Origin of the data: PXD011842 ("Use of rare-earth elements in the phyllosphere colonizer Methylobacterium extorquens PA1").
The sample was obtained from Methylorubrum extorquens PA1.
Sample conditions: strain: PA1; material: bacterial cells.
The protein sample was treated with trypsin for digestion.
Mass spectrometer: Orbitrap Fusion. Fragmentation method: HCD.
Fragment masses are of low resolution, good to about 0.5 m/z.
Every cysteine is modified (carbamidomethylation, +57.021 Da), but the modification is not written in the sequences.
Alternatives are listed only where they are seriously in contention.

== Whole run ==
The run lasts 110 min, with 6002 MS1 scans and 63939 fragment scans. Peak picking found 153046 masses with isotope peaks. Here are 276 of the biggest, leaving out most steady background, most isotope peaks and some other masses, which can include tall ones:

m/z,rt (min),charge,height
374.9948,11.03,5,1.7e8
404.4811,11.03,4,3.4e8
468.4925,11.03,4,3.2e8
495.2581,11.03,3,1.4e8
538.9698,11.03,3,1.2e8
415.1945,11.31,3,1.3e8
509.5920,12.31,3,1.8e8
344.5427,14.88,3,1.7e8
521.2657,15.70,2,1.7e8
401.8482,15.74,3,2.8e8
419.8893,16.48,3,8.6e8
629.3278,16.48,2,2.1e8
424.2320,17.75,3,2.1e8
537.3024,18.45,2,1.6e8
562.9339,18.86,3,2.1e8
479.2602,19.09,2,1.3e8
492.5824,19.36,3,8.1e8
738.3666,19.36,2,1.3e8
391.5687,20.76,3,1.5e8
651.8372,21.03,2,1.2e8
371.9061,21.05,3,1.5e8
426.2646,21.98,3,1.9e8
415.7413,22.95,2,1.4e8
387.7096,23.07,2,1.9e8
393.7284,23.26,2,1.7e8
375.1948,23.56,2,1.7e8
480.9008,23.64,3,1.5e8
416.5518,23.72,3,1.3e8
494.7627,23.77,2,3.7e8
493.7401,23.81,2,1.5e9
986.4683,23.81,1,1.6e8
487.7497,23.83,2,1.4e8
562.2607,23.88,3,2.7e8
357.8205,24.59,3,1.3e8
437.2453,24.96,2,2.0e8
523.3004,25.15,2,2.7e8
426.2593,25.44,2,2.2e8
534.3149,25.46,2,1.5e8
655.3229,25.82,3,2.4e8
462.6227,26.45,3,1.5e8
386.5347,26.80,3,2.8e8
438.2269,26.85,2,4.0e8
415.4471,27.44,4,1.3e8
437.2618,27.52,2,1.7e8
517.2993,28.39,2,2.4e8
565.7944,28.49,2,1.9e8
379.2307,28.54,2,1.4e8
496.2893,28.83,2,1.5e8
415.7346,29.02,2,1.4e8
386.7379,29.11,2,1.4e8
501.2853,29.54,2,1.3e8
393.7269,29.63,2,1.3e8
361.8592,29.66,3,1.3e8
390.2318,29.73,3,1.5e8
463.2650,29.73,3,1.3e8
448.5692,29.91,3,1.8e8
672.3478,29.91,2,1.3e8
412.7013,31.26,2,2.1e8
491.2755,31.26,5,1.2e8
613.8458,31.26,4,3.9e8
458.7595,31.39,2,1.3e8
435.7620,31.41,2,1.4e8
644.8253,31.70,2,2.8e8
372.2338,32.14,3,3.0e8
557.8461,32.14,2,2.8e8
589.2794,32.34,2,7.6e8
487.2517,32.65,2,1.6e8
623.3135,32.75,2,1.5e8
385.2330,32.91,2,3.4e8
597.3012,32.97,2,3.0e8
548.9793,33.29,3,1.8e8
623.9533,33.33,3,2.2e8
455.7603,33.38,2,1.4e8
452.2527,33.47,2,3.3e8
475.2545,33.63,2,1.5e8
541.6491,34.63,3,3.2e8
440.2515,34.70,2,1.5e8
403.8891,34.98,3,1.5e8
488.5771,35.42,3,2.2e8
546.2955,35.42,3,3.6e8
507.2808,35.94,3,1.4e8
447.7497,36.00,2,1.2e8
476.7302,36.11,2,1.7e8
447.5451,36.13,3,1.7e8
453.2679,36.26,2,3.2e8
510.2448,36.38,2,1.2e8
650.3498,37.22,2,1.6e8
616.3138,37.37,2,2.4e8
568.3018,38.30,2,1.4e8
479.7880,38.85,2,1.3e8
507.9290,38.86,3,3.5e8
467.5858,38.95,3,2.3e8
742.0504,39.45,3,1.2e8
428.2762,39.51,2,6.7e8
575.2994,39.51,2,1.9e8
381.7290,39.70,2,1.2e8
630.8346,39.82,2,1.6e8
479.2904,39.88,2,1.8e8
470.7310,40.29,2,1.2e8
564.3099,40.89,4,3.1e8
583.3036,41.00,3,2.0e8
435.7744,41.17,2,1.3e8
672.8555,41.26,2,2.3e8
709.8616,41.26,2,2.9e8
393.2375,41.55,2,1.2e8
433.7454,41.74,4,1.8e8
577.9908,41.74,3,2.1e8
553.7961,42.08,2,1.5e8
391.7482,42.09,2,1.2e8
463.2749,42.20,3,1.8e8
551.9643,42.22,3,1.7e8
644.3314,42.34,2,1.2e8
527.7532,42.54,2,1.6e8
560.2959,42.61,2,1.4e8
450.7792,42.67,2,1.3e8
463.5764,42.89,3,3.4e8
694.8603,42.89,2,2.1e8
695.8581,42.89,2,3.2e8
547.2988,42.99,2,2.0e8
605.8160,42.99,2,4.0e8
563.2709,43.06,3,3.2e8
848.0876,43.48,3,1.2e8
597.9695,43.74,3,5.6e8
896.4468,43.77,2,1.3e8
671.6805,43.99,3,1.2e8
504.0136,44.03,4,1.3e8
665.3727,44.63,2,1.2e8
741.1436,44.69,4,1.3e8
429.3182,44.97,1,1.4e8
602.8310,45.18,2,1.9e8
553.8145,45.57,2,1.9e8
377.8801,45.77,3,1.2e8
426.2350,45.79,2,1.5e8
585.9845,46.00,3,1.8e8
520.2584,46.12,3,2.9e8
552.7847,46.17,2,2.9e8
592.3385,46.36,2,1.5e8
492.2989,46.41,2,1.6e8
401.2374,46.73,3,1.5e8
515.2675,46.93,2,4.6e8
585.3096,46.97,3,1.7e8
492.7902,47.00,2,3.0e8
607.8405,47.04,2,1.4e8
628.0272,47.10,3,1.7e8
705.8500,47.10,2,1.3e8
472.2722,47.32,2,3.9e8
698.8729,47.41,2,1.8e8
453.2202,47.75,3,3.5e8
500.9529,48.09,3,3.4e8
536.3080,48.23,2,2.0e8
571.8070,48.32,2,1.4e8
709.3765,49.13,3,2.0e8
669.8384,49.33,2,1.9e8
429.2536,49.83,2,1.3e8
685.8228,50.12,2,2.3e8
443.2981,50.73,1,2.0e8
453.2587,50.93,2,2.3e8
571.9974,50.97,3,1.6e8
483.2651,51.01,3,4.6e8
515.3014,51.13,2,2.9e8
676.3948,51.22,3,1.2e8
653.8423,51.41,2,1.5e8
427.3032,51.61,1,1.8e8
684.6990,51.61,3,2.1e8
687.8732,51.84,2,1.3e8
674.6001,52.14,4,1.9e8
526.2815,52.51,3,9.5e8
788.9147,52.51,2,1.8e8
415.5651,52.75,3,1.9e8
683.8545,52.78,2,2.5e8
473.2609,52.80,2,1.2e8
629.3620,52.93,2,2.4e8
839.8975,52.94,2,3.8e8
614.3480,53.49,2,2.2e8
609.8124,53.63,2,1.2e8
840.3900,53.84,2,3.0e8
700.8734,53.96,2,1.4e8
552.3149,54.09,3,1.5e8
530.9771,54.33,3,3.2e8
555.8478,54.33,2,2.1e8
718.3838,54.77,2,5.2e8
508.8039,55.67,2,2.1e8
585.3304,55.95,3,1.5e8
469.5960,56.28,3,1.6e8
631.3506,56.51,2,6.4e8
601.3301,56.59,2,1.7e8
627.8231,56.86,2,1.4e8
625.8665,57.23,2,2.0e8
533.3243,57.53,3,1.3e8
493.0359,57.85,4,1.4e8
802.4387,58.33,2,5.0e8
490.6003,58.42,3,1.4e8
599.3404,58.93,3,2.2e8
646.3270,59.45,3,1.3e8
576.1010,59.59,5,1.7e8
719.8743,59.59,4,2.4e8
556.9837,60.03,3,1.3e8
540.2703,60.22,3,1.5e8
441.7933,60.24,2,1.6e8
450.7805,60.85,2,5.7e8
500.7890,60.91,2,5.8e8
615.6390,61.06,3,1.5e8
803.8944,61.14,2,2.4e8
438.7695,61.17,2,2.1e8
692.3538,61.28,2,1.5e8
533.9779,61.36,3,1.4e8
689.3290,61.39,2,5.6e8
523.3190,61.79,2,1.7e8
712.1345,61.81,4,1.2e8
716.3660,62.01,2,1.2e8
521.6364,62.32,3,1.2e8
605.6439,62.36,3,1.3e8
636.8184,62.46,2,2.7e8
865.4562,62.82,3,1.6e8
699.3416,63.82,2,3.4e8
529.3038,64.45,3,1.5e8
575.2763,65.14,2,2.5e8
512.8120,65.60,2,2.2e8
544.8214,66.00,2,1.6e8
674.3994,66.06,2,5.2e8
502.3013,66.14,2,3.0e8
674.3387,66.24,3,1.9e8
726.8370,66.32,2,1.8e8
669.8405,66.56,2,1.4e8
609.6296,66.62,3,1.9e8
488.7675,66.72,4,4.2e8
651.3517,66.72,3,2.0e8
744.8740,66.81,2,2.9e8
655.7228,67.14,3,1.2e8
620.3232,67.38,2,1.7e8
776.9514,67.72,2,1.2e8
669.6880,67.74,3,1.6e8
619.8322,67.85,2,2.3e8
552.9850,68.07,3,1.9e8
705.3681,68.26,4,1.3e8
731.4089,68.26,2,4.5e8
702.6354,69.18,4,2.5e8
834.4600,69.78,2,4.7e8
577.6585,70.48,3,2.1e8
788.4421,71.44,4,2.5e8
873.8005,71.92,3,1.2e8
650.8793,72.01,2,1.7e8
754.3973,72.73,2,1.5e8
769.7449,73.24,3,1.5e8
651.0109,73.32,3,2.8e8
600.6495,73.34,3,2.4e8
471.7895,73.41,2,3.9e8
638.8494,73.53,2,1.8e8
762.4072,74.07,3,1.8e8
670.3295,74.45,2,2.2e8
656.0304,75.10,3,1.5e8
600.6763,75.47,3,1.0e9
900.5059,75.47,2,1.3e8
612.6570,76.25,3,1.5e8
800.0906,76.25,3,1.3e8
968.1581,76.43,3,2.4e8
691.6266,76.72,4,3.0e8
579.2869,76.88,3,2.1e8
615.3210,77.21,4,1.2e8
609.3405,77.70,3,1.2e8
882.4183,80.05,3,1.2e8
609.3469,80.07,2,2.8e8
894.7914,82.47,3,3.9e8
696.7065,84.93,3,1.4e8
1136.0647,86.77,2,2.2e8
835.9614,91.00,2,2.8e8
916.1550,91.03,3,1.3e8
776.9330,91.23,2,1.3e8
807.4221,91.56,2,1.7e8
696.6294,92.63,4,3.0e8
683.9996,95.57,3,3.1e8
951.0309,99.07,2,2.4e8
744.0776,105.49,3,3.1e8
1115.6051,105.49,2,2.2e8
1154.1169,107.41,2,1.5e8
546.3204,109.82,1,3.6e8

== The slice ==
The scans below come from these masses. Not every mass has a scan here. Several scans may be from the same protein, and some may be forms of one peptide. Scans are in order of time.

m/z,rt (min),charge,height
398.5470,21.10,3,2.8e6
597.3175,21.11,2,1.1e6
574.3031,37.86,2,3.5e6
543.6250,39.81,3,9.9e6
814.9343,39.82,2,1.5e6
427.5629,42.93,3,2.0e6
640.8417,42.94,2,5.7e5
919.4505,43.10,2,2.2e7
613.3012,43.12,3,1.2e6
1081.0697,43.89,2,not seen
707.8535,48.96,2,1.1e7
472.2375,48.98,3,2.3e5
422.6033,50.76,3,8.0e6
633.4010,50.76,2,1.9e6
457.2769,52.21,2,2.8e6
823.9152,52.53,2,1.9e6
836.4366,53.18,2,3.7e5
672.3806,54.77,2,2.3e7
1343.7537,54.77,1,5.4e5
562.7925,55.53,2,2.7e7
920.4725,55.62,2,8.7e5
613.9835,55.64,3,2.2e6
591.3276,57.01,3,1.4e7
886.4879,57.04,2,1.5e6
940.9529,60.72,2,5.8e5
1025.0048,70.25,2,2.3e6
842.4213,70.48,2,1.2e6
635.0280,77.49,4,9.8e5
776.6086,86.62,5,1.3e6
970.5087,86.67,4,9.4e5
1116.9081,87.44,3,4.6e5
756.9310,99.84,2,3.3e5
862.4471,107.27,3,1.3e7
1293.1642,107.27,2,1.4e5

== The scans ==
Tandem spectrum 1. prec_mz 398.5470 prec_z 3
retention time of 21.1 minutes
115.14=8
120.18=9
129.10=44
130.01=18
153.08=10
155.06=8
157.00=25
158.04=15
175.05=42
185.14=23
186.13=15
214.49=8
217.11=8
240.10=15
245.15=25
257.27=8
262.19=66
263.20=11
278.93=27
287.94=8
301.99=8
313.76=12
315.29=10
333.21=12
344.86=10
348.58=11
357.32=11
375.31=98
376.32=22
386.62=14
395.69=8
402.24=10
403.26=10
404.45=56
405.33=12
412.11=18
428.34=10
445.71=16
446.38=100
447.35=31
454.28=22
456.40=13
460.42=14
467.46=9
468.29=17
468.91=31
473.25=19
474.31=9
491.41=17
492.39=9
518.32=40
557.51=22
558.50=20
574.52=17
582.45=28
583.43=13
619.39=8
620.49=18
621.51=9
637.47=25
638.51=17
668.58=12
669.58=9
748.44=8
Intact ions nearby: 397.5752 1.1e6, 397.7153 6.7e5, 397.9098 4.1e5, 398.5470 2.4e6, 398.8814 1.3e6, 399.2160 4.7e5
Matched peaks: 175.05 -> y1 +R, 262.19 -> y2 +S, 375.31 -> y3 +I, 446.38 -> y4 +A, 574.52 -> y5 +Q, 287.94 -> y5^2, 395.69 -> y7^2 +SE, 333.21 -> b3 +KGF, 404.45 -> b4 +A, 491.41 -> b5 +S, 620.49 -> b6 +E, 748.44 -> b7 +Q, 357.32 -> y3-18, 428.34 -> y4-18, 315.29 -> b3-18, 301.99 -> b6-18^2, 120.18 -> F immonium, 376.32 -> y3 iso1, 405.33 -> b4 iso1, 447.35 -> y4 iso1, 621.51 -> b6 iso1
Best candidate: KGFASEQAISR
Match confidence: 99%
Next best: none found

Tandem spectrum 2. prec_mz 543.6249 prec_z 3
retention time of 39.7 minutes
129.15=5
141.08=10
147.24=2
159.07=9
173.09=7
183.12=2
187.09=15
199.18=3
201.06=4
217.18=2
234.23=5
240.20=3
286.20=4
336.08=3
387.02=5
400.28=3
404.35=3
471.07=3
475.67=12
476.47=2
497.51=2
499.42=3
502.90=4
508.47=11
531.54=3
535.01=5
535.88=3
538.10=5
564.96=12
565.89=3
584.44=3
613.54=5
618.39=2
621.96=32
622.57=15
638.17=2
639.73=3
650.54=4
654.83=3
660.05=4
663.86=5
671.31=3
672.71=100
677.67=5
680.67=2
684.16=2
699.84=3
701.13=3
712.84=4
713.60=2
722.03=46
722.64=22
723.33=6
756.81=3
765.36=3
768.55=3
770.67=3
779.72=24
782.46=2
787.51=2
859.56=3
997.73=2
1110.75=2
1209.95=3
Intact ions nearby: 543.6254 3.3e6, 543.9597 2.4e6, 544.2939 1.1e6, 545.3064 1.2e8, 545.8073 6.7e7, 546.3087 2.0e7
Matched peaks: 147.24 -> y1 +K, 234.23 -> y2 +S, 404.35 -> y4 +GL, 859.56 -> y9, 508.47 -> y10^2 +R, 564.96 -> y11^2 +L, 621.96 -> y12^2 +N, 672.71 -> y13^2 +T, 722.03 -> y14^2 +V, 779.72 -> y15^2 +D, 187.09 -> b2 +AD, 286.20 -> b3 +V, 129.15 -> y1-18, 217.18 -> y2-17, 159.07 -> a2, 475.67 -> y14-18^3 or y5
Best candidate: ADVTNLRSPAEAGLSK
Match confidence: 99%
Next best: none found

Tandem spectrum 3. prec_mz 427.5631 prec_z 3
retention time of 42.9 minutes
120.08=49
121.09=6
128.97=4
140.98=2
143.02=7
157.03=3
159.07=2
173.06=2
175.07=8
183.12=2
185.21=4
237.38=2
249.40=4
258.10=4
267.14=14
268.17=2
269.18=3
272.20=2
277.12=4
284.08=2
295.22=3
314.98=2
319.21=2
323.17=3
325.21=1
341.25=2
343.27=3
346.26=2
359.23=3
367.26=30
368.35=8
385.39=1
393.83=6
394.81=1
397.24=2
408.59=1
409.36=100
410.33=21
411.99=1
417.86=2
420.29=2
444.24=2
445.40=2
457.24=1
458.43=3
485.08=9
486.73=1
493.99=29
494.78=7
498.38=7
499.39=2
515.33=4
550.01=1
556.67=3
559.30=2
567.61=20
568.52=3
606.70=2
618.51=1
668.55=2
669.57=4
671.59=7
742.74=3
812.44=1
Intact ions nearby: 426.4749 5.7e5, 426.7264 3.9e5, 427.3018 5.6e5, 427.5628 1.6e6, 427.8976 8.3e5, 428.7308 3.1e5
Matched peaks: 175.07 -> y1 +R, 515.33 -> y4 +PSR, 343.27 -> y6^2 +GL, 393.83 -> y7^2 +T, 493.99 -> y9^2 +EA, 567.61 -> y10^2 +F, 295.22 -> b2 +FF, 277.12 -> b2-18, 267.14 -> a2, 485.08 -> y9-18^2 or y9-17^2, 120.08 -> F immonium
Best candidate: FFEATGLPSRR
Match confidence: 99%
Next best: none found

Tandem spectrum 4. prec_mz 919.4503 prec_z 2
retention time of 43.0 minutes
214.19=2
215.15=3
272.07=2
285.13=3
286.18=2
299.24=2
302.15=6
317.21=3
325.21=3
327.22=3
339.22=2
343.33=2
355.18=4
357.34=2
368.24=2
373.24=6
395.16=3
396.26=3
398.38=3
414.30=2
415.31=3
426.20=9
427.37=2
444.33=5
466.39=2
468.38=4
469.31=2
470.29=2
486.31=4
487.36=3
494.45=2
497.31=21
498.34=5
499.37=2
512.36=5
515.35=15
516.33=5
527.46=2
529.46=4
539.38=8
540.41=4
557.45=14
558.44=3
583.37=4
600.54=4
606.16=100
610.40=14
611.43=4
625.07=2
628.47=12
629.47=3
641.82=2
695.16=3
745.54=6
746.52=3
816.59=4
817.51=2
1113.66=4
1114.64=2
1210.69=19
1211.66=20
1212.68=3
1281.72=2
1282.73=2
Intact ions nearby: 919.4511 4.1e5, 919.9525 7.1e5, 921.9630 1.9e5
Matched peaks: 317.21 -> y3 +AAR, 745.54 -> y7, 816.59 -> y8 +A, 1113.66 -> y11 +PAE, 1210.69 -> y12 +P, 606.16 -> y12^2, 1281.72 -> y13 +A, 357.34 -> b4, 486.31 -> b5 +E, 557.45 -> b6 +A, 628.47 -> b7 +A, 299.24 -> y3-18, 414.30 -> y4-18, 415.31 -> y4-17, 468.38 -> b5-18, 539.38 -> b6-18, 610.40 -> b7-18, 529.46 -> a6, 600.54 -> a7, 558.44 -> b6 iso1, 629.47 -> b7 iso1, 746.52 -> y7 iso1, 817.51 -> y8 iso1, 1114.64 -> y11 iso1, 1282.73 -> y13 iso1
Best candidate: AAITEAAPPAEAPSEDAAR
Match confidence: 90%
Next best: none found

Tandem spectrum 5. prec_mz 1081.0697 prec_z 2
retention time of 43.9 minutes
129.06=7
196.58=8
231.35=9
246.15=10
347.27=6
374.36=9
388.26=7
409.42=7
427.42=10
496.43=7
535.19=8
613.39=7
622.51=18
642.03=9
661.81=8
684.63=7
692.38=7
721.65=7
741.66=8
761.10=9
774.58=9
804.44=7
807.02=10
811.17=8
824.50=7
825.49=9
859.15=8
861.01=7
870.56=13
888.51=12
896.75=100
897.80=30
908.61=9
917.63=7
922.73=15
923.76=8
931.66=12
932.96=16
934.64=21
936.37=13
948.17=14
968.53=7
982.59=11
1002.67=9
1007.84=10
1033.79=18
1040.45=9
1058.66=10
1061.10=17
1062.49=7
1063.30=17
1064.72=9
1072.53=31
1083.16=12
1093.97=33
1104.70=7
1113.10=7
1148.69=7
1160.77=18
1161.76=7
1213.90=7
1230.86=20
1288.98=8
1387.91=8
Matched peaks: 246.15 -> y2 +AR, 347.27 -> y3 +T, 535.19 -> y5 +ST, 622.51 -> y6 +S, 721.65 -> y7 +V, 931.66 -> y9 +PI, 1160.77 -> y11 +QT, 1387.91 -> y13 +QV, 774.58 -> b7, 1230.86 -> b11, 1213.90 -> b11-17, 1072.53 -> precursor-18^2, 1161.76 -> y11 iso1
Best candidate: LKMQGSEQVQTPIVSSTTAR
Match confidence: 90%
Next best: none found

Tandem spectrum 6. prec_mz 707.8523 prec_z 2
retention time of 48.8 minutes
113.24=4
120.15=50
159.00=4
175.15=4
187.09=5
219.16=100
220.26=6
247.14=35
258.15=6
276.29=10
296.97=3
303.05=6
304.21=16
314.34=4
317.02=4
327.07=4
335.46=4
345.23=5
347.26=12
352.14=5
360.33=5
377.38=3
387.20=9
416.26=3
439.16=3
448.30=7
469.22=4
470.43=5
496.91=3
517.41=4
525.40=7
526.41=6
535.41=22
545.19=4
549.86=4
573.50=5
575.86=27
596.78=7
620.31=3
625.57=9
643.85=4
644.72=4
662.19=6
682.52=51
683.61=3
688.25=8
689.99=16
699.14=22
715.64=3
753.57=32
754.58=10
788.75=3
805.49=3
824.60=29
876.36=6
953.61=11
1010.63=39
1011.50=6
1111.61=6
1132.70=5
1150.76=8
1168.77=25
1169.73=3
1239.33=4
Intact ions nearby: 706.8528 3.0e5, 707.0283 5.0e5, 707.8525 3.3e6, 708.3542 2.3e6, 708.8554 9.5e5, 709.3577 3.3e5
Matched peaks: 175.15 -> y1 +R, 347.26 -> y3 +AT, 448.30 -> y4 +T, 535.41 -> y5 +S, 682.52 -> y6 +F, 753.57 -> y7 +A, 824.60 -> y8 +A, 953.61 -> y9 +E, 1010.63 -> y10 +G, 1168.77 -> y12 +GT, 247.14 -> b2 +FV, 304.21 -> b3 +G, 517.41 -> y5-18, 1150.76 -> y12-18, 575.86 -> y12-18^2, 625.57 -> y13-18^2, 387.20 -> b4-18, 573.50 -> b6-18, 219.16 -> a2, 276.29 -> y2 or a3, 699.14 -> precursor-18^2, 683.61 -> y6 iso1, 754.58 -> y7 iso1, 1011.50 -> y10 iso1, 1169.73 -> y12 iso1
Best candidate: FVGTGEAAFSTATR
Match confidence: 99%
Next best: none found

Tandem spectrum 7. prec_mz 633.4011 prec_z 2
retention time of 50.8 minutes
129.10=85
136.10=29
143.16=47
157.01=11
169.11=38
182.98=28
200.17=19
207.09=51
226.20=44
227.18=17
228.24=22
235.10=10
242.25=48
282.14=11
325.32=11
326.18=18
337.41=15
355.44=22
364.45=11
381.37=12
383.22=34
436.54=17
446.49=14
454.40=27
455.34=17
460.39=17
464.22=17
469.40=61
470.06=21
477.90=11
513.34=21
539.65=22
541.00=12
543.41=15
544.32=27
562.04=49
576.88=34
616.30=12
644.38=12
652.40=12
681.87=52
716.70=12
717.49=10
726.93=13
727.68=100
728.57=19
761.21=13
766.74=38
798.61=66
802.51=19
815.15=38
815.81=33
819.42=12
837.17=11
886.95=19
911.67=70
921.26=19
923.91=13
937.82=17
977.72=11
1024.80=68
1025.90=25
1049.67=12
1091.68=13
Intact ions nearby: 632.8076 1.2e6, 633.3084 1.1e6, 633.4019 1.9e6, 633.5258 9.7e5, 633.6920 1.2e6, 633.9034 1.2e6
Matched peaks: 727.68 -> y6, 364.45 -> y6^2, 798.61 -> y7 +A, 911.67 -> y8 +L, 1024.80 -> y9 +L, 576.88 -> y10^2 +K, 242.25 -> b2 +LK, 355.44 -> b3 +L, 539.65 -> b5 +LA, 1091.68 -> b10, 337.41 -> b3-18, 728.57 -> y6 iso1, 1025.90 -> y9 iso1
Best candidate: LKLLAPVEQVR
Match confidence: 99%
Next best: none found

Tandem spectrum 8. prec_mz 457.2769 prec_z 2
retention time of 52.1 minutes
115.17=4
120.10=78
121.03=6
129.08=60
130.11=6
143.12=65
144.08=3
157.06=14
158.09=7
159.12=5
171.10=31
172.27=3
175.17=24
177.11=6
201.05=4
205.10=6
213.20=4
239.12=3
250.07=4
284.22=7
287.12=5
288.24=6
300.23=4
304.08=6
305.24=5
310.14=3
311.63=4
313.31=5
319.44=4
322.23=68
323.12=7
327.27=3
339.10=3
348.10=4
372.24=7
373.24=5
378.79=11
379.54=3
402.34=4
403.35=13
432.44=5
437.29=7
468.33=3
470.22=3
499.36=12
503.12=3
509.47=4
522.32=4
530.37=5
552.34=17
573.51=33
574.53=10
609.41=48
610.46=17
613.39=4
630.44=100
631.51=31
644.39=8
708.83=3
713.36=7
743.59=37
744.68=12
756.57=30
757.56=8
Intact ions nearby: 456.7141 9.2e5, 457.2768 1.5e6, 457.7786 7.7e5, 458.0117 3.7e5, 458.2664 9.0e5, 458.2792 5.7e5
Matched peaks: 175.17 -> y1 +R, 304.08 -> y2 +E, 403.35 -> y3 +V, 573.51 -> y5 +GL, 630.44 -> y6 +G, 743.59 -> y7 +I, 171.10 -> b2 +GI, 284.22 -> b3 +I, 157.06 -> y1-18, 499.36 -> y4-17, 613.39 -> y6-17, 143.12 -> a2, 574.53 -> y5 iso1, 631.51 -> y6 iso1, 744.68 -> y7 iso1
Best candidate: GIIGGLVER
Match confidence: 99%
Next best: none found

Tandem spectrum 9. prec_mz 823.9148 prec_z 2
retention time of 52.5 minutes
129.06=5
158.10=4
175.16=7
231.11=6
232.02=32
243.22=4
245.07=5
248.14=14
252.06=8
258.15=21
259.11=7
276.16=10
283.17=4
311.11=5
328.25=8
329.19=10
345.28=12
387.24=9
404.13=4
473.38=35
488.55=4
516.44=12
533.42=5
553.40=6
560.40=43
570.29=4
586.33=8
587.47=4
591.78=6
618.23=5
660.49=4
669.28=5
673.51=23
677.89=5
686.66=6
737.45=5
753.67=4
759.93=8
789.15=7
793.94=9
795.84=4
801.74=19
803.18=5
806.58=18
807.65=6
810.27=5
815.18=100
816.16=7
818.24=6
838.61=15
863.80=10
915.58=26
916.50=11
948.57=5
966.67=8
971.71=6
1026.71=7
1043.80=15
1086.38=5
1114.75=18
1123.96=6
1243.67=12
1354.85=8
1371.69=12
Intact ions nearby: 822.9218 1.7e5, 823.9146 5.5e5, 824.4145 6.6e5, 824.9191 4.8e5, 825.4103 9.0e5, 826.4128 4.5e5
Matched peaks: 175.16 -> y1 +R, 232.02 -> y2 +G, 345.28 -> y3 +L, 473.38 -> y5 +GA, 560.40 -> y6 +S, 673.51 -> y7 +L, 915.58 -> y9 +NQ, 1043.80 -> y10 +Q, 1114.75 -> y11 +A, 1243.67 -> y12 +E, 1371.69 -> y13 +Q, 686.66 -> y13^2, 759.93 -> y14^2 +F, 276.16 -> b2 +QF, 404.13 -> b3 +Q, 533.42 -> b4 +E, 158.10 -> y1-17, 258.15 -> b2-18, 387.24 -> b3-17, 586.33 -> b5-18, 248.14 -> a2, 815.18 -> precursor-18^2, 916.50 -> y9 iso1
Best candidate: QFQEAQNQLSGALGR
Match confidence: 99%
Next best: none found

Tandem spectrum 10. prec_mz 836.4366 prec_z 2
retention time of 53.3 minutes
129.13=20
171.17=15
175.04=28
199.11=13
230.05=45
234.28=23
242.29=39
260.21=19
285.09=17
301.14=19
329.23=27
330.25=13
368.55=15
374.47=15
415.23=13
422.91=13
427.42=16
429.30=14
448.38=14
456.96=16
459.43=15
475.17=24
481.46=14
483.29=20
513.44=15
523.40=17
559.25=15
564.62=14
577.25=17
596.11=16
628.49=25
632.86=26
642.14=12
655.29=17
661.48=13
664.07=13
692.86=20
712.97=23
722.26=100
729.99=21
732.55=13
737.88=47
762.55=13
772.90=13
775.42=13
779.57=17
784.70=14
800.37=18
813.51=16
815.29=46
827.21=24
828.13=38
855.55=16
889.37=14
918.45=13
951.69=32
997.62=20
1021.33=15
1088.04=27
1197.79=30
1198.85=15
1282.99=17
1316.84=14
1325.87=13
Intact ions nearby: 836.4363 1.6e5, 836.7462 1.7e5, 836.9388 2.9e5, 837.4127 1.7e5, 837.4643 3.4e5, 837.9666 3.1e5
Against scan 2, the neutral mass is about 43.01 Da heavier. The peaks in common include that scan's y2, y14^2 and y15^2. Moved by the same mass: scan 2's b2 to 230.05, b3 to 329.23.
Matched peaks: 234.28 -> y2 +SK, 475.17 -> y5 +AGL, 722.26 -> y14^2, 779.57 -> y15^2 +D, 230.05 -> b2 +[Carbamyl]-AD, 329.23 -> b3 +V, 813.51 -> b7, 997.62 -> b9 +SP, 1197.79 -> b11 +AE, 129.13 -> y1-18, 301.14 -> a3, 1325.87 -> b13 or y13-18, 1198.85 -> b11 iso1
Best candidate: [Carbamyl]-ADVTNLRSPAEAGLSK
Match confidence: 80%
Next best: none found

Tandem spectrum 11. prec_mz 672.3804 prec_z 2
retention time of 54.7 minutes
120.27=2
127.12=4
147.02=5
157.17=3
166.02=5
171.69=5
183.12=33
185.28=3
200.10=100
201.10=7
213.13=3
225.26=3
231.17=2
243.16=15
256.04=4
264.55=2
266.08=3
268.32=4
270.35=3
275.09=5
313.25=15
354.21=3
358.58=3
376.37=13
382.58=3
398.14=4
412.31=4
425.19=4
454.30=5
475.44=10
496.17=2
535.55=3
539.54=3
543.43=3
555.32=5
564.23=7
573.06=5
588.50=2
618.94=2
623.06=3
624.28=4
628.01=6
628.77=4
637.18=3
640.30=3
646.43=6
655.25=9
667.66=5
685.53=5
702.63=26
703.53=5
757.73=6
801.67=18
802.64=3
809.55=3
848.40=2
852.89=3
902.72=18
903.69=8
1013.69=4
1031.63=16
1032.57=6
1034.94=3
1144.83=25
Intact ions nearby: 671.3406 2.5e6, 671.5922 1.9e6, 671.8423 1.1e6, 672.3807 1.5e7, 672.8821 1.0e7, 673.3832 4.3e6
Matched peaks: 376.37 -> y4, 475.44 -> y5 +V, 588.50 -> y6 +L, 702.63 -> y7 +N, 801.67 -> y8 +V, 902.72 -> y9 +T, 1031.63 -> y10 +E, 1144.83 -> y11 +L, 200.10 -> b2 +AQ, 313.25 -> b3 +L, 543.43 -> b5 +ET, 685.53 -> y7-17, 1013.69 -> y10-18, 183.12 -> b2-17, 703.53 -> y7 iso1, 802.64 -> y8 iso1, 903.69 -> y9 iso1, 1032.57 -> y10 iso1
Best candidate: AQLETVNLVTGAK
Match confidence: 99%
Next best: none found

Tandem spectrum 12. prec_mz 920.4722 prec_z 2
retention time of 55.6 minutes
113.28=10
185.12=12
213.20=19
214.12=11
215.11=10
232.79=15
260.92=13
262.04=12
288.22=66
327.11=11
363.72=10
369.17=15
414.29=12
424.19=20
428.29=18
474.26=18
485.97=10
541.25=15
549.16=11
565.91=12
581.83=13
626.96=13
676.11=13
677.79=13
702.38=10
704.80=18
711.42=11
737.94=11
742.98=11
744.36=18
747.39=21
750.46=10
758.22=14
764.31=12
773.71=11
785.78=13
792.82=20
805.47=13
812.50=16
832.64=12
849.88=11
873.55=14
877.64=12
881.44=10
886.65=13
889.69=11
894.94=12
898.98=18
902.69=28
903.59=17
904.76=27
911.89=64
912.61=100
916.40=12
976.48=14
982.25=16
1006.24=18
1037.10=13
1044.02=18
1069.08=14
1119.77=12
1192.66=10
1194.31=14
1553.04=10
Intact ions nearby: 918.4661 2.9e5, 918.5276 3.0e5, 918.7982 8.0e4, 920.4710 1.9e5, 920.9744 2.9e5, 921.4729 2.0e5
Matched peaks: 288.22 -> y2 +IR, 676.11 -> b5, 747.39 -> b6 +A, 976.48 -> y8-18, 911.89 -> precursor-18^2
Best candidate: RDYIQAVQAYNTEIR
Match confidence: 90%
Next best: none found

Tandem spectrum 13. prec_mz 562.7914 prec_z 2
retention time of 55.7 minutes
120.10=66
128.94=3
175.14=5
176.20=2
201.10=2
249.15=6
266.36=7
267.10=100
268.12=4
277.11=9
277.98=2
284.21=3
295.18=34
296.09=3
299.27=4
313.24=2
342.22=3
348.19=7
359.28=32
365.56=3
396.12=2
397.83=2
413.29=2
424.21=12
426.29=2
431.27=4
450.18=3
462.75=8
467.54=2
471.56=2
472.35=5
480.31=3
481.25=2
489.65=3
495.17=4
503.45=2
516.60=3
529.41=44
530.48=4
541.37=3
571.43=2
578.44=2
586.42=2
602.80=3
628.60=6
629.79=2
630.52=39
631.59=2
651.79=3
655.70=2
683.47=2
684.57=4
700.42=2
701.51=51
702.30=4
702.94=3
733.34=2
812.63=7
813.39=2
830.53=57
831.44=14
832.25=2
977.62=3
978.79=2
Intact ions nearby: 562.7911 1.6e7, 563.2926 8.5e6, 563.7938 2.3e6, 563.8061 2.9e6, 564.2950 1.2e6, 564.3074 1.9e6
Against scan 3, this peptide measures about 156.10 Da lighter. Recurring here: scan 3's b2 and y1. Shifted by that mass: that scan's y4 to 359.28 (y3 here).
Matched peaks: 175.14 -> y1 +R, 359.28 -> y3 +PS, 472.35 -> y4 +L, 529.41 -> y5 +G, 630.52 -> y6 +T, 701.51 -> y7 +A, 830.53 -> y8 +E, 977.62 -> y9 +F, 295.18 -> b2 +FF, 424.21 -> b3 +E, 495.17 -> b4 +A, 683.47 -> y7-18, 277.11 -> b2-18, 267.10 -> a2, 530.48 -> y5 iso1, 631.59 -> y6 iso1, 831.44 -> y8 iso1, 978.79 -> y9 iso1
Best candidate: FFEATGLPSR
Match confidence: 99%
Next best: none found

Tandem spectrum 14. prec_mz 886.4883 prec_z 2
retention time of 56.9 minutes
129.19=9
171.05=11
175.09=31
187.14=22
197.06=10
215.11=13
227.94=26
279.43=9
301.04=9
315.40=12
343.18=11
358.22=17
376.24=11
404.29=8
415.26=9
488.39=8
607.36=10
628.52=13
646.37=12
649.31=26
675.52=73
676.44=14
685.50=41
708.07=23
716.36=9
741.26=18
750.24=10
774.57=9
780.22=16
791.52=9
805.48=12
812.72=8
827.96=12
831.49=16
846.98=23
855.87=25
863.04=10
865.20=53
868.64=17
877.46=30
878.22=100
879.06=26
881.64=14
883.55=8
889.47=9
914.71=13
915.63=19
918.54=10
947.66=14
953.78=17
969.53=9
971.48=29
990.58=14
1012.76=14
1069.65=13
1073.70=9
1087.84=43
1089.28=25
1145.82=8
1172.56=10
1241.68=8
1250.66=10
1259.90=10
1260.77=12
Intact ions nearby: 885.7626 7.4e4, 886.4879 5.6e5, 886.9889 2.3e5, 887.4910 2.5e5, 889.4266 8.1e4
Matched peaks: 175.09 -> y1 +R, 1087.84 -> y11, 1259.90 -> y13 +GD, 685.50 -> b6, 750.24 -> b15^2, 877.46 -> precursor-18^2
Best candidate: LNREGDAAVALSTLSVR
Match confidence: 90%
Next best: none found

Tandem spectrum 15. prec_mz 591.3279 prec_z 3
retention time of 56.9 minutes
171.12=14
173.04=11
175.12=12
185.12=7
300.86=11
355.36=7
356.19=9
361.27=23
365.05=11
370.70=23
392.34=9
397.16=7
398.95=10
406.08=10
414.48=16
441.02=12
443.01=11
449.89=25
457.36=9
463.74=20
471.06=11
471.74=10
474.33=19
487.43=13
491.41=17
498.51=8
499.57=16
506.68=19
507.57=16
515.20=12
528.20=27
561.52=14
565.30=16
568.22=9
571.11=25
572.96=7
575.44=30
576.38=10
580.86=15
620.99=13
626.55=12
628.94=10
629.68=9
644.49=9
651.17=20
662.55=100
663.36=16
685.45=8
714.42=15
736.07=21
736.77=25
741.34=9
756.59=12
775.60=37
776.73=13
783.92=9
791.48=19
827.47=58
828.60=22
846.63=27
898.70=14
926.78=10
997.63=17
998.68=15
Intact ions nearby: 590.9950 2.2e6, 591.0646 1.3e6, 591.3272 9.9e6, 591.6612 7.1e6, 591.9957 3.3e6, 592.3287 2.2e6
Matched peaks: 175.12 -> y1 +R, 361.27 -> y3 +SV, 474.33 -> y4 +L, 575.44 -> y5 +T, 662.55 -> y6 +S, 775.60 -> y7 +L, 846.63 -> y8 +A, 685.45 -> b6, 827.47 -> b8 +AA, 414.48 -> b8^2, 463.74 -> b9^2 +V, 997.63 -> b10 +A, 499.57 -> b10^2, 457.36 -> y4-17, 644.49 -> y6-18, 576.38 -> y5 iso1, 663.36 -> y6 iso1, 776.73 -> y7 iso1, 828.60 -> b8 iso1
Best candidate: LNREGDAAVALSTLSVR
Match confidence: 99%
Next best: none found

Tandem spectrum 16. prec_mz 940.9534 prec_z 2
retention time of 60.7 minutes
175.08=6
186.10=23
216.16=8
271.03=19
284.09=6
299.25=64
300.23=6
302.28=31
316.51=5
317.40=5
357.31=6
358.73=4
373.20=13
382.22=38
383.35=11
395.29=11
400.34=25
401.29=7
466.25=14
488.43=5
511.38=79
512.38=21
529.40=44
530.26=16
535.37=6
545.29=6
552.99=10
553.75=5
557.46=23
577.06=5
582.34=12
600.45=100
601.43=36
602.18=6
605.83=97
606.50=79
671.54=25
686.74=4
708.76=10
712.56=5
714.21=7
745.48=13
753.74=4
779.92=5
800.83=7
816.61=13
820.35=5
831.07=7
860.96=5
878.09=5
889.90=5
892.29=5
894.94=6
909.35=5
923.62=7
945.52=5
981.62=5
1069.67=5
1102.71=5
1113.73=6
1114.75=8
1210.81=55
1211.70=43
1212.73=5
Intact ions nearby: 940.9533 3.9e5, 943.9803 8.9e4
Against scan 4, the neutral mass is about 43.01 Da heavier. The peaks in common include that scan's y3, y7, y8, y11, y12 and y12^2. Moved by the same mass: that scan's b4 to 400.34, b5 to 529.40, b6 to 600.45, b7 to 671.54.
Matched peaks: 317.40 -> y3 +AAR, 745.48 -> y7, 816.61 -> y8 +A, 945.52 -> y9 +E, 1113.73 -> y11 +PA, 557.46 -> y11^2, 1210.81 -> y12 +P, 605.83 -> y12^2, 186.10 -> b2 +[Carbamyl]-AA, 299.25 -> b3 +I, 400.34 -> b4 +T, 529.40 -> b5 +E, 600.45 -> b6 +A, 671.54 -> b7 +A, 511.38 -> b5-18, 582.34 -> b6-18, 401.29 -> b4 iso1, 512.38 -> b5-18 iso1, 530.26 -> b5 iso1, 601.43 -> b6 iso1, 1211.70 -> y12 iso1
Best candidate: [Carbamyl]-AAITEAAPPAEAPSEDAAR
Match confidence: 90%
Next best: none found

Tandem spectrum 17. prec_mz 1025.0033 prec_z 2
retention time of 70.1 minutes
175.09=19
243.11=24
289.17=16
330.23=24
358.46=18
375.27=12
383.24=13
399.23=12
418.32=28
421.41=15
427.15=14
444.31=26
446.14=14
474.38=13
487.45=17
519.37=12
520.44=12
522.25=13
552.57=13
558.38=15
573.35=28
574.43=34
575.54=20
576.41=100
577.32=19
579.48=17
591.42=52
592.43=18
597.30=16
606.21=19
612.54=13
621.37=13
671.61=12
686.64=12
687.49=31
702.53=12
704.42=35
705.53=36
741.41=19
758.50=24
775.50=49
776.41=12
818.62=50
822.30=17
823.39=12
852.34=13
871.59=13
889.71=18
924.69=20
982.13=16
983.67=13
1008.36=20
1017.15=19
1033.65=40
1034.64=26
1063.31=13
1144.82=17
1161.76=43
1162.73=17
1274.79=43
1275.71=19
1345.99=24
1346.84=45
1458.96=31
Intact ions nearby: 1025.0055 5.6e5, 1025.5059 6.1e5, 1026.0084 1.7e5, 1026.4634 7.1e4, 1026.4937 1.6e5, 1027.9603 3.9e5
Matched peaks: 289.17 -> y2 +NR, 418.32 -> y3 +E, 519.37 -> y4 +T, 576.41 -> y5 +G, 705.53 -> y6 +E, 818.62 -> y7 +L, 1033.65 -> y9 +SQ, 1161.76 -> y10 +Q, 1274.79 -> y11 +L, 1458.96 -> y13 +LA, 924.69 -> y16^2 +QNF, 330.23 -> b3 +SNQ, 444.31 -> b4 +N, 591.42 -> b5 +F, 704.42 -> b6 +L, 775.50 -> b7 +A, 558.38 -> y5-18, 573.35 -> b5-18, 574.43 -> b5-17, 687.49 -> b6-17, 758.50 -> b7-17, 871.59 -> b8-17, 577.32 -> y5 iso1, 592.43 -> b5 iso1, 776.41 -> b7 iso1, 1034.64 -> y9 iso1, 1162.73 -> y10 iso1, 1275.71 -> y11 iso1
Best candidate: SNQNFLALQSQLEGTENR
Match confidence: 99%
Next best: none found

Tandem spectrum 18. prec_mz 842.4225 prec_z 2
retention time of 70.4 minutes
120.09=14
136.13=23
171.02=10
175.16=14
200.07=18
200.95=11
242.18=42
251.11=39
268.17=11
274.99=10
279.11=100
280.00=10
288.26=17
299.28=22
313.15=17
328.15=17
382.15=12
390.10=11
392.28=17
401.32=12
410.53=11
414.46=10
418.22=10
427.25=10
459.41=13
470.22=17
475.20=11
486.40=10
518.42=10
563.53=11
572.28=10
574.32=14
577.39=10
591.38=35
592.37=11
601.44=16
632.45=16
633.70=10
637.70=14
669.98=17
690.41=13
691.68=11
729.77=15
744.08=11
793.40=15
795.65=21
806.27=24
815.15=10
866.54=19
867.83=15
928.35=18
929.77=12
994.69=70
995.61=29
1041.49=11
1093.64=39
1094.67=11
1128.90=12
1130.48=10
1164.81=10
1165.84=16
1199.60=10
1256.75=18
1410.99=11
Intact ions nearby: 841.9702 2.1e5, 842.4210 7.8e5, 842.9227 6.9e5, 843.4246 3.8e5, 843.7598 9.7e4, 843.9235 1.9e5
Matched peaks: 175.16 -> y1 +R, 288.26 -> y2 +I, 518.42 -> y4 +TE, 632.45 -> y5 +N, 866.54 -> y7 +AY, 994.69 -> y8 +Q, 1093.64 -> y9 +V, 1164.81 -> y10 +A, 279.11 -> b2 +DY, 392.28 -> b3 +I, 591.38 -> b5 +QA, 690.41 -> b6 +V, 574.32 -> b5-17, 251.11 -> a2, 136.13 -> Y immonium, 592.37 -> b5 iso1, 995.61 -> y8 iso1, 1094.67 -> y9 iso1
Best candidate: DYIQAVQAYNTEIR
Match confidence: 99%
Next best: none found

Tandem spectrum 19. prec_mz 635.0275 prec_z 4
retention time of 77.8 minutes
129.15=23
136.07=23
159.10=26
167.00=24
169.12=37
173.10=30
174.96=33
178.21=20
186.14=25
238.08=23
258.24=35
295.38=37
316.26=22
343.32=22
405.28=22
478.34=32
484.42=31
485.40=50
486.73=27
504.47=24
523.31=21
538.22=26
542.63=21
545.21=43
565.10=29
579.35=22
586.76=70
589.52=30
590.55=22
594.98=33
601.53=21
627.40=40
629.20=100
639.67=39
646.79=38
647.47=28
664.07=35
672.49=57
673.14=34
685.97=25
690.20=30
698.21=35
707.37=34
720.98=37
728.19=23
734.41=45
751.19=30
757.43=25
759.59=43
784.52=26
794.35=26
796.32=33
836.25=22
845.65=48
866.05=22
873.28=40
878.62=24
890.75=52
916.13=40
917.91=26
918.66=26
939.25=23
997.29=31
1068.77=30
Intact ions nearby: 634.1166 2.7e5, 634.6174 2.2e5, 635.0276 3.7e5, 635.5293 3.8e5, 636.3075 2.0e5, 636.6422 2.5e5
Matched peaks: no assignments
Best candidate: unknown

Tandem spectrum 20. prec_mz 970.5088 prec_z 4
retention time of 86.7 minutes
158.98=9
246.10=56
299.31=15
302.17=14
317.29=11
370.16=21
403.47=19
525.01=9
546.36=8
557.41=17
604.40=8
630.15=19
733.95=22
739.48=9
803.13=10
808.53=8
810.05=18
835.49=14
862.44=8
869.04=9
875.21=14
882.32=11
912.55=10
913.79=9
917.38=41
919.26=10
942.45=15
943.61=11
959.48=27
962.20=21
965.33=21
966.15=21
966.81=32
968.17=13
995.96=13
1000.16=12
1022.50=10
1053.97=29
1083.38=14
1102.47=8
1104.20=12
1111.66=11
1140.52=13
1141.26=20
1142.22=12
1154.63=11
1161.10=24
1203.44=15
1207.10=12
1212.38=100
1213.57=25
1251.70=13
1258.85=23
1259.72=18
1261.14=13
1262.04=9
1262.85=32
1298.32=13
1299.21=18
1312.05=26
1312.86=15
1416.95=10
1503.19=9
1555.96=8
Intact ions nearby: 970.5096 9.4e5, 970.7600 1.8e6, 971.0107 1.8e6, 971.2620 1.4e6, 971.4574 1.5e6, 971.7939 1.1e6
Matched peaks: 246.10 -> y2 +AR, 546.36 -> y5 +KGD, 302.17 -> y6^2 +G, 733.95 -> y7 +M, 966.81 -> y28^3, 1555.96 -> y30^2 +LV, 1083.38 -> y31^3 +H, 882.32 -> b8, 1154.63 -> b33^3, 1251.70 -> b24-18^2, 966.15 -> precursor-18^4
Best candidate: LTFVNGHLVASLSDLDRVPEGVTVTPLNEAMGKGDAR
Match confidence: 99%
Next best: none found

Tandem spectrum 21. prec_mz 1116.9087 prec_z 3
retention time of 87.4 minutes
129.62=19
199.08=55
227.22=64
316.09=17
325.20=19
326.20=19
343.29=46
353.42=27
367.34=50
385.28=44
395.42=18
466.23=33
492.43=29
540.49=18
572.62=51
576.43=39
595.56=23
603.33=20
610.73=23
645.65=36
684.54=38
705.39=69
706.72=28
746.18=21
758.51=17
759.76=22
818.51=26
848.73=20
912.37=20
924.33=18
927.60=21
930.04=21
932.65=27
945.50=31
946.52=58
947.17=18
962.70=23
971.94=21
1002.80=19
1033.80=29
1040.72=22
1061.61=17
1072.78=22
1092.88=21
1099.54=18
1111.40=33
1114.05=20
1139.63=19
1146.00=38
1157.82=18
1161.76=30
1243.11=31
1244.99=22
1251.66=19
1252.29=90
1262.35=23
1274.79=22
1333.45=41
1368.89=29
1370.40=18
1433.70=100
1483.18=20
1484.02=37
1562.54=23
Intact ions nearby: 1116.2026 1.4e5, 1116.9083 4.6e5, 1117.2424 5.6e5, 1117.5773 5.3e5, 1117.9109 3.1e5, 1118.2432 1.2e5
Relative to scan 17, this peptide measures about 1299.71 Da heavier. Recurring here: that scan's y5, y6, y7, y9, y10 and y11.
Matched peaks: 576.43 -> y5, 705.39 -> y6 +E, 353.42 -> y6^2, 818.51 -> y7 +L, 946.52 -> y8 +Q, 1033.80 -> y9 +S, 1161.76 -> y10 +Q, 1274.79 -> y11 +L, 1146.00 -> y20^2, 1251.66 -> y22^2 +PD, 1333.45 -> y23^2 +Y, 1368.89 -> y24^2 +A, 1433.70 -> y25^2 +E, 1483.18 -> y26^2 +V, 227.22 -> b2 +LL, 385.28 -> b4 +AS, 684.54 -> b7 +VEA, 1002.80 -> b18^2, 367.34 -> b4-18, 595.56 -> b6-18, 199.08 -> a2, 1111.40 -> precursor-18^3
Best candidate: LLASVEAYPDLKSNQNFLALQSQLEGTENR
Match confidence: 99%
Next best: none found

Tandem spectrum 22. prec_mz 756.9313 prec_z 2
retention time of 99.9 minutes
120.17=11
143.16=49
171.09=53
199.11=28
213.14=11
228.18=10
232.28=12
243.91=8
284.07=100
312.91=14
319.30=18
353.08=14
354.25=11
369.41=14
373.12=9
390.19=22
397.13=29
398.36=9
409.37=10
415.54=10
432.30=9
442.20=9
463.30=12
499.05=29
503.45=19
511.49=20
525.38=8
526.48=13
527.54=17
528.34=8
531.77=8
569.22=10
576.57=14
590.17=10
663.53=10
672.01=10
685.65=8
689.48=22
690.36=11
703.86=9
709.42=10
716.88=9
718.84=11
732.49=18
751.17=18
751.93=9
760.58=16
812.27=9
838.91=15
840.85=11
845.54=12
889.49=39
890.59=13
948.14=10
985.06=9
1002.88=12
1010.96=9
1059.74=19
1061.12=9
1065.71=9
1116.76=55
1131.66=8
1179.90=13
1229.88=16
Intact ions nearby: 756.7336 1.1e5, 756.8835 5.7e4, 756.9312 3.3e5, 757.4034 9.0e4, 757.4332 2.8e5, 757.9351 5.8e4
Matched peaks: 232.28 -> y2 +RG, 319.30 -> y3 +S, 390.19 -> y4 +A, 503.45 -> y5 +L, 689.48 -> y6 +W, 760.58 -> y7 +A, 889.49 -> y8 +E, 1059.74 -> y10 +GI, 1116.76 -> y11 +G, 1229.88 -> y12 +I, 672.01 -> y13^2 +L, 171.09 -> b2 +AV, 284.07 -> b3 +L, 511.49 -> b6 +IGG, 143.16 -> a2, 369.41 -> a4, 690.36 -> y6 iso1, 890.59 -> y8 iso1
Best candidate: AVLIGGIEAWLASRG
Match confidence: 99%
Next best: none found

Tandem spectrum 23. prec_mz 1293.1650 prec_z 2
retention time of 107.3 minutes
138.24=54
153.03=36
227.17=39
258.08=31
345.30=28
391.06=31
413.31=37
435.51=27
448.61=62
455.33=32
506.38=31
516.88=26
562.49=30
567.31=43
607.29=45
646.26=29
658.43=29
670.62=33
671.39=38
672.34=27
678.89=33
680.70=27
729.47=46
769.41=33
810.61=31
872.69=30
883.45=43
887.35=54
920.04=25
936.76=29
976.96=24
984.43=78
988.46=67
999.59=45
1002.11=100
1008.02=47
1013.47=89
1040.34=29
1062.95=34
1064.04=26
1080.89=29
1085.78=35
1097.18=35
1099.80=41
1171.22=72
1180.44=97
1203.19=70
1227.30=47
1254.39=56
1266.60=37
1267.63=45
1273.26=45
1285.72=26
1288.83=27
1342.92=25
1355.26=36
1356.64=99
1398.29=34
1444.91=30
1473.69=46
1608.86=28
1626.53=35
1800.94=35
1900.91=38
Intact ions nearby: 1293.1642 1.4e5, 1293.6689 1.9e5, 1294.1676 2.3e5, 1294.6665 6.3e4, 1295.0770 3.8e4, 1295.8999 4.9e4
Matched peaks: 769.41 -> y7, 999.59 -> y9 +ET, 1800.94 -> y17, 984.43 -> b10, 345.30 -> a4, 658.43 -> a7
Best candidate: ATAESLLVQAFVGEAVETVTHEGAR
Match confidence: 90%
Next best: none found

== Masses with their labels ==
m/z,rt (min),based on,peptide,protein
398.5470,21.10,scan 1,KGFASEQAISR,SufD family Fe-S cluster assembly protein (A0AAX3WF51)
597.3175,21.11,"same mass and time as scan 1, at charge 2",KGFASEQAISR,SufD family Fe-S cluster assembly protein (A0AAX3WF51)
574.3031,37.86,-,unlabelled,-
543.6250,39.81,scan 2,ADVTNLRSPAEAGLSK,SufD family Fe-S cluster assembly protein (A0AAX3WF51)
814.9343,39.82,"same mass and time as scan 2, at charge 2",ADVTNLRSPAEAGLSK,SufD family Fe-S cluster assembly protein (A0AAX3WF51)
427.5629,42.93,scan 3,FFEATGLPSRR,SufD family Fe-S cluster assembly protein (A0AAX3WF51)
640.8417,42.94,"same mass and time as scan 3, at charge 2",FFEATGLPSRR,SufD family Fe-S cluster assembly protein (A0AAX3WF51)
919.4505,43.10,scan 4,AAITEAAPPAEAPSEDAAR,SufD family Fe-S cluster assembly protein (A0AAX3WF51)
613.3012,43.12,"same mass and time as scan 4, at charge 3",AAITEAAPPAEAPSEDAAR,SufD family Fe-S cluster assembly protein (A0AAX3WF51)
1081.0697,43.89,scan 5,LKMQGSEQVQTPIVSSTTAR,LPS-assembly lipoprotein (A0A2N9AUK3)
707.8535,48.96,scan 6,FVGTGEAAFSTATR,SufD family Fe-S cluster assembly protein (A0AAX3WF51)
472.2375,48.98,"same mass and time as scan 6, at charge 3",FVGTGEAAFSTATR,SufD family Fe-S cluster assembly protein (A0AAX3WF51)
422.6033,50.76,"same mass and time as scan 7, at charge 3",LKLLAPVEQVR,SufD family Fe-S cluster assembly protein (A0AAX3WF51)
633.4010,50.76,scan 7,LKLLAPVEQVR,SufD family Fe-S cluster assembly protein (A0AAX3WF51)
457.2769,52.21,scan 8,GIIGGLVER,AAA family ATPase (A0A1S1P0Q3)
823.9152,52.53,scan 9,QFQEAQNQLSGALGR,LemA family protein (A0A1S1P5F0)
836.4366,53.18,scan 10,[Carbamyl]-ADVTNLRSPAEAGLSK (uncertain),"SufD family Fe-S cluster assembly protein (A0AAX3WF51), if the peptide is right"
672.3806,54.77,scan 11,AQLETVNLVTGAK,SufD family Fe-S cluster assembly protein (A0AAX3WF51)
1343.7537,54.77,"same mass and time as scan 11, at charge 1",AQLETVNLVTGAK,SufD family Fe-S cluster assembly protein (A0AAX3WF51)
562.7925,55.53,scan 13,FFEATGLPSR,SufD family Fe-S cluster assembly protein (A0AAX3WF51)
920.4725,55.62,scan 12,RDYIQAVQAYNTEIR,LemA family protein (A0A1S1P5F0)
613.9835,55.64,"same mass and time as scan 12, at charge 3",RDYIQAVQAYNTEIR,LemA family protein (A0A1S1P5F0)
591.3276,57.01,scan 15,LNREGDAAVALSTLSVR,SufD family Fe-S cluster assembly protein (A0AAX3WF51)
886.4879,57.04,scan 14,LNREGDAAVALSTLSVR,SufD family Fe-S cluster assembly protein (A0AAX3WF51)
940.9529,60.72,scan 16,[Carbamyl]-AAITEAAPPAEAPSEDAAR,SufD family Fe-S cluster assembly protein (A0AAX3WF51)
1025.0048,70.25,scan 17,SNQNFLALQSQLEGTENR,LemA family protein (A0A1S1P5F0)
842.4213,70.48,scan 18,DYIQAVQAYNTEIR,LemA family protein (A0A1S1P5F0)
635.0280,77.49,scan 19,unlabelled,-
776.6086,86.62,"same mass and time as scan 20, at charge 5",LTFVNGHLVASLSDLDRVPEGVTVTPLNEAMGKGDAR,SufD family Fe-S cluster assembly protein (A0AAX3WF51)
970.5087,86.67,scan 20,LTFVNGHLVASLSDLDRVPEGVTVTPLNEAMGKGDAR,SufD family Fe-S cluster assembly protein (A0AAX3WF51)
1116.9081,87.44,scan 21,LLASVEAYPDLKSNQNFLALQSQLEGTENR,LemA family protein (A0A1S1P5F0)
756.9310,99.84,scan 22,AVLIGGIEAWLASRG,SufD family Fe-S cluster assembly protein (A0AAX3WF51)
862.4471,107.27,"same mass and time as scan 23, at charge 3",ATAESLLVQAFVGEAVETVTHEGAR,SufD family Fe-S cluster assembly protein (A0AAX3WF51)
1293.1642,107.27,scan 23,ATAESLLVQAFVGEAVETVTHEGAR,SufD family Fe-S cluster assembly protein (A0AAX3WF51)

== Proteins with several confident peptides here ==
- Scans 1, 2, 3, 4, 6, 7, 11, 13, 14, 15, 16, 20, 22 and 23: 12 peptides of SufD family Fe-S cluster assembly protein (KEC54_22400, A0AAX3WF51, Methylorubrum extorquens). These scans cover residues 2-17, 24-34, 40-50, 61-79, 96-143, 177-190, 236-252, 257-269 and 401-440 of its 440 residues. Scan 10 may belong here too.
- Scans 9, 12, 17, 18 and 21: 5 peptides of LemA family protein (BK022_00730, A0A1S1P5F0, Methylorubrum extorquens). These scans cover residues 112-156 and 162-176 of its 211 residues.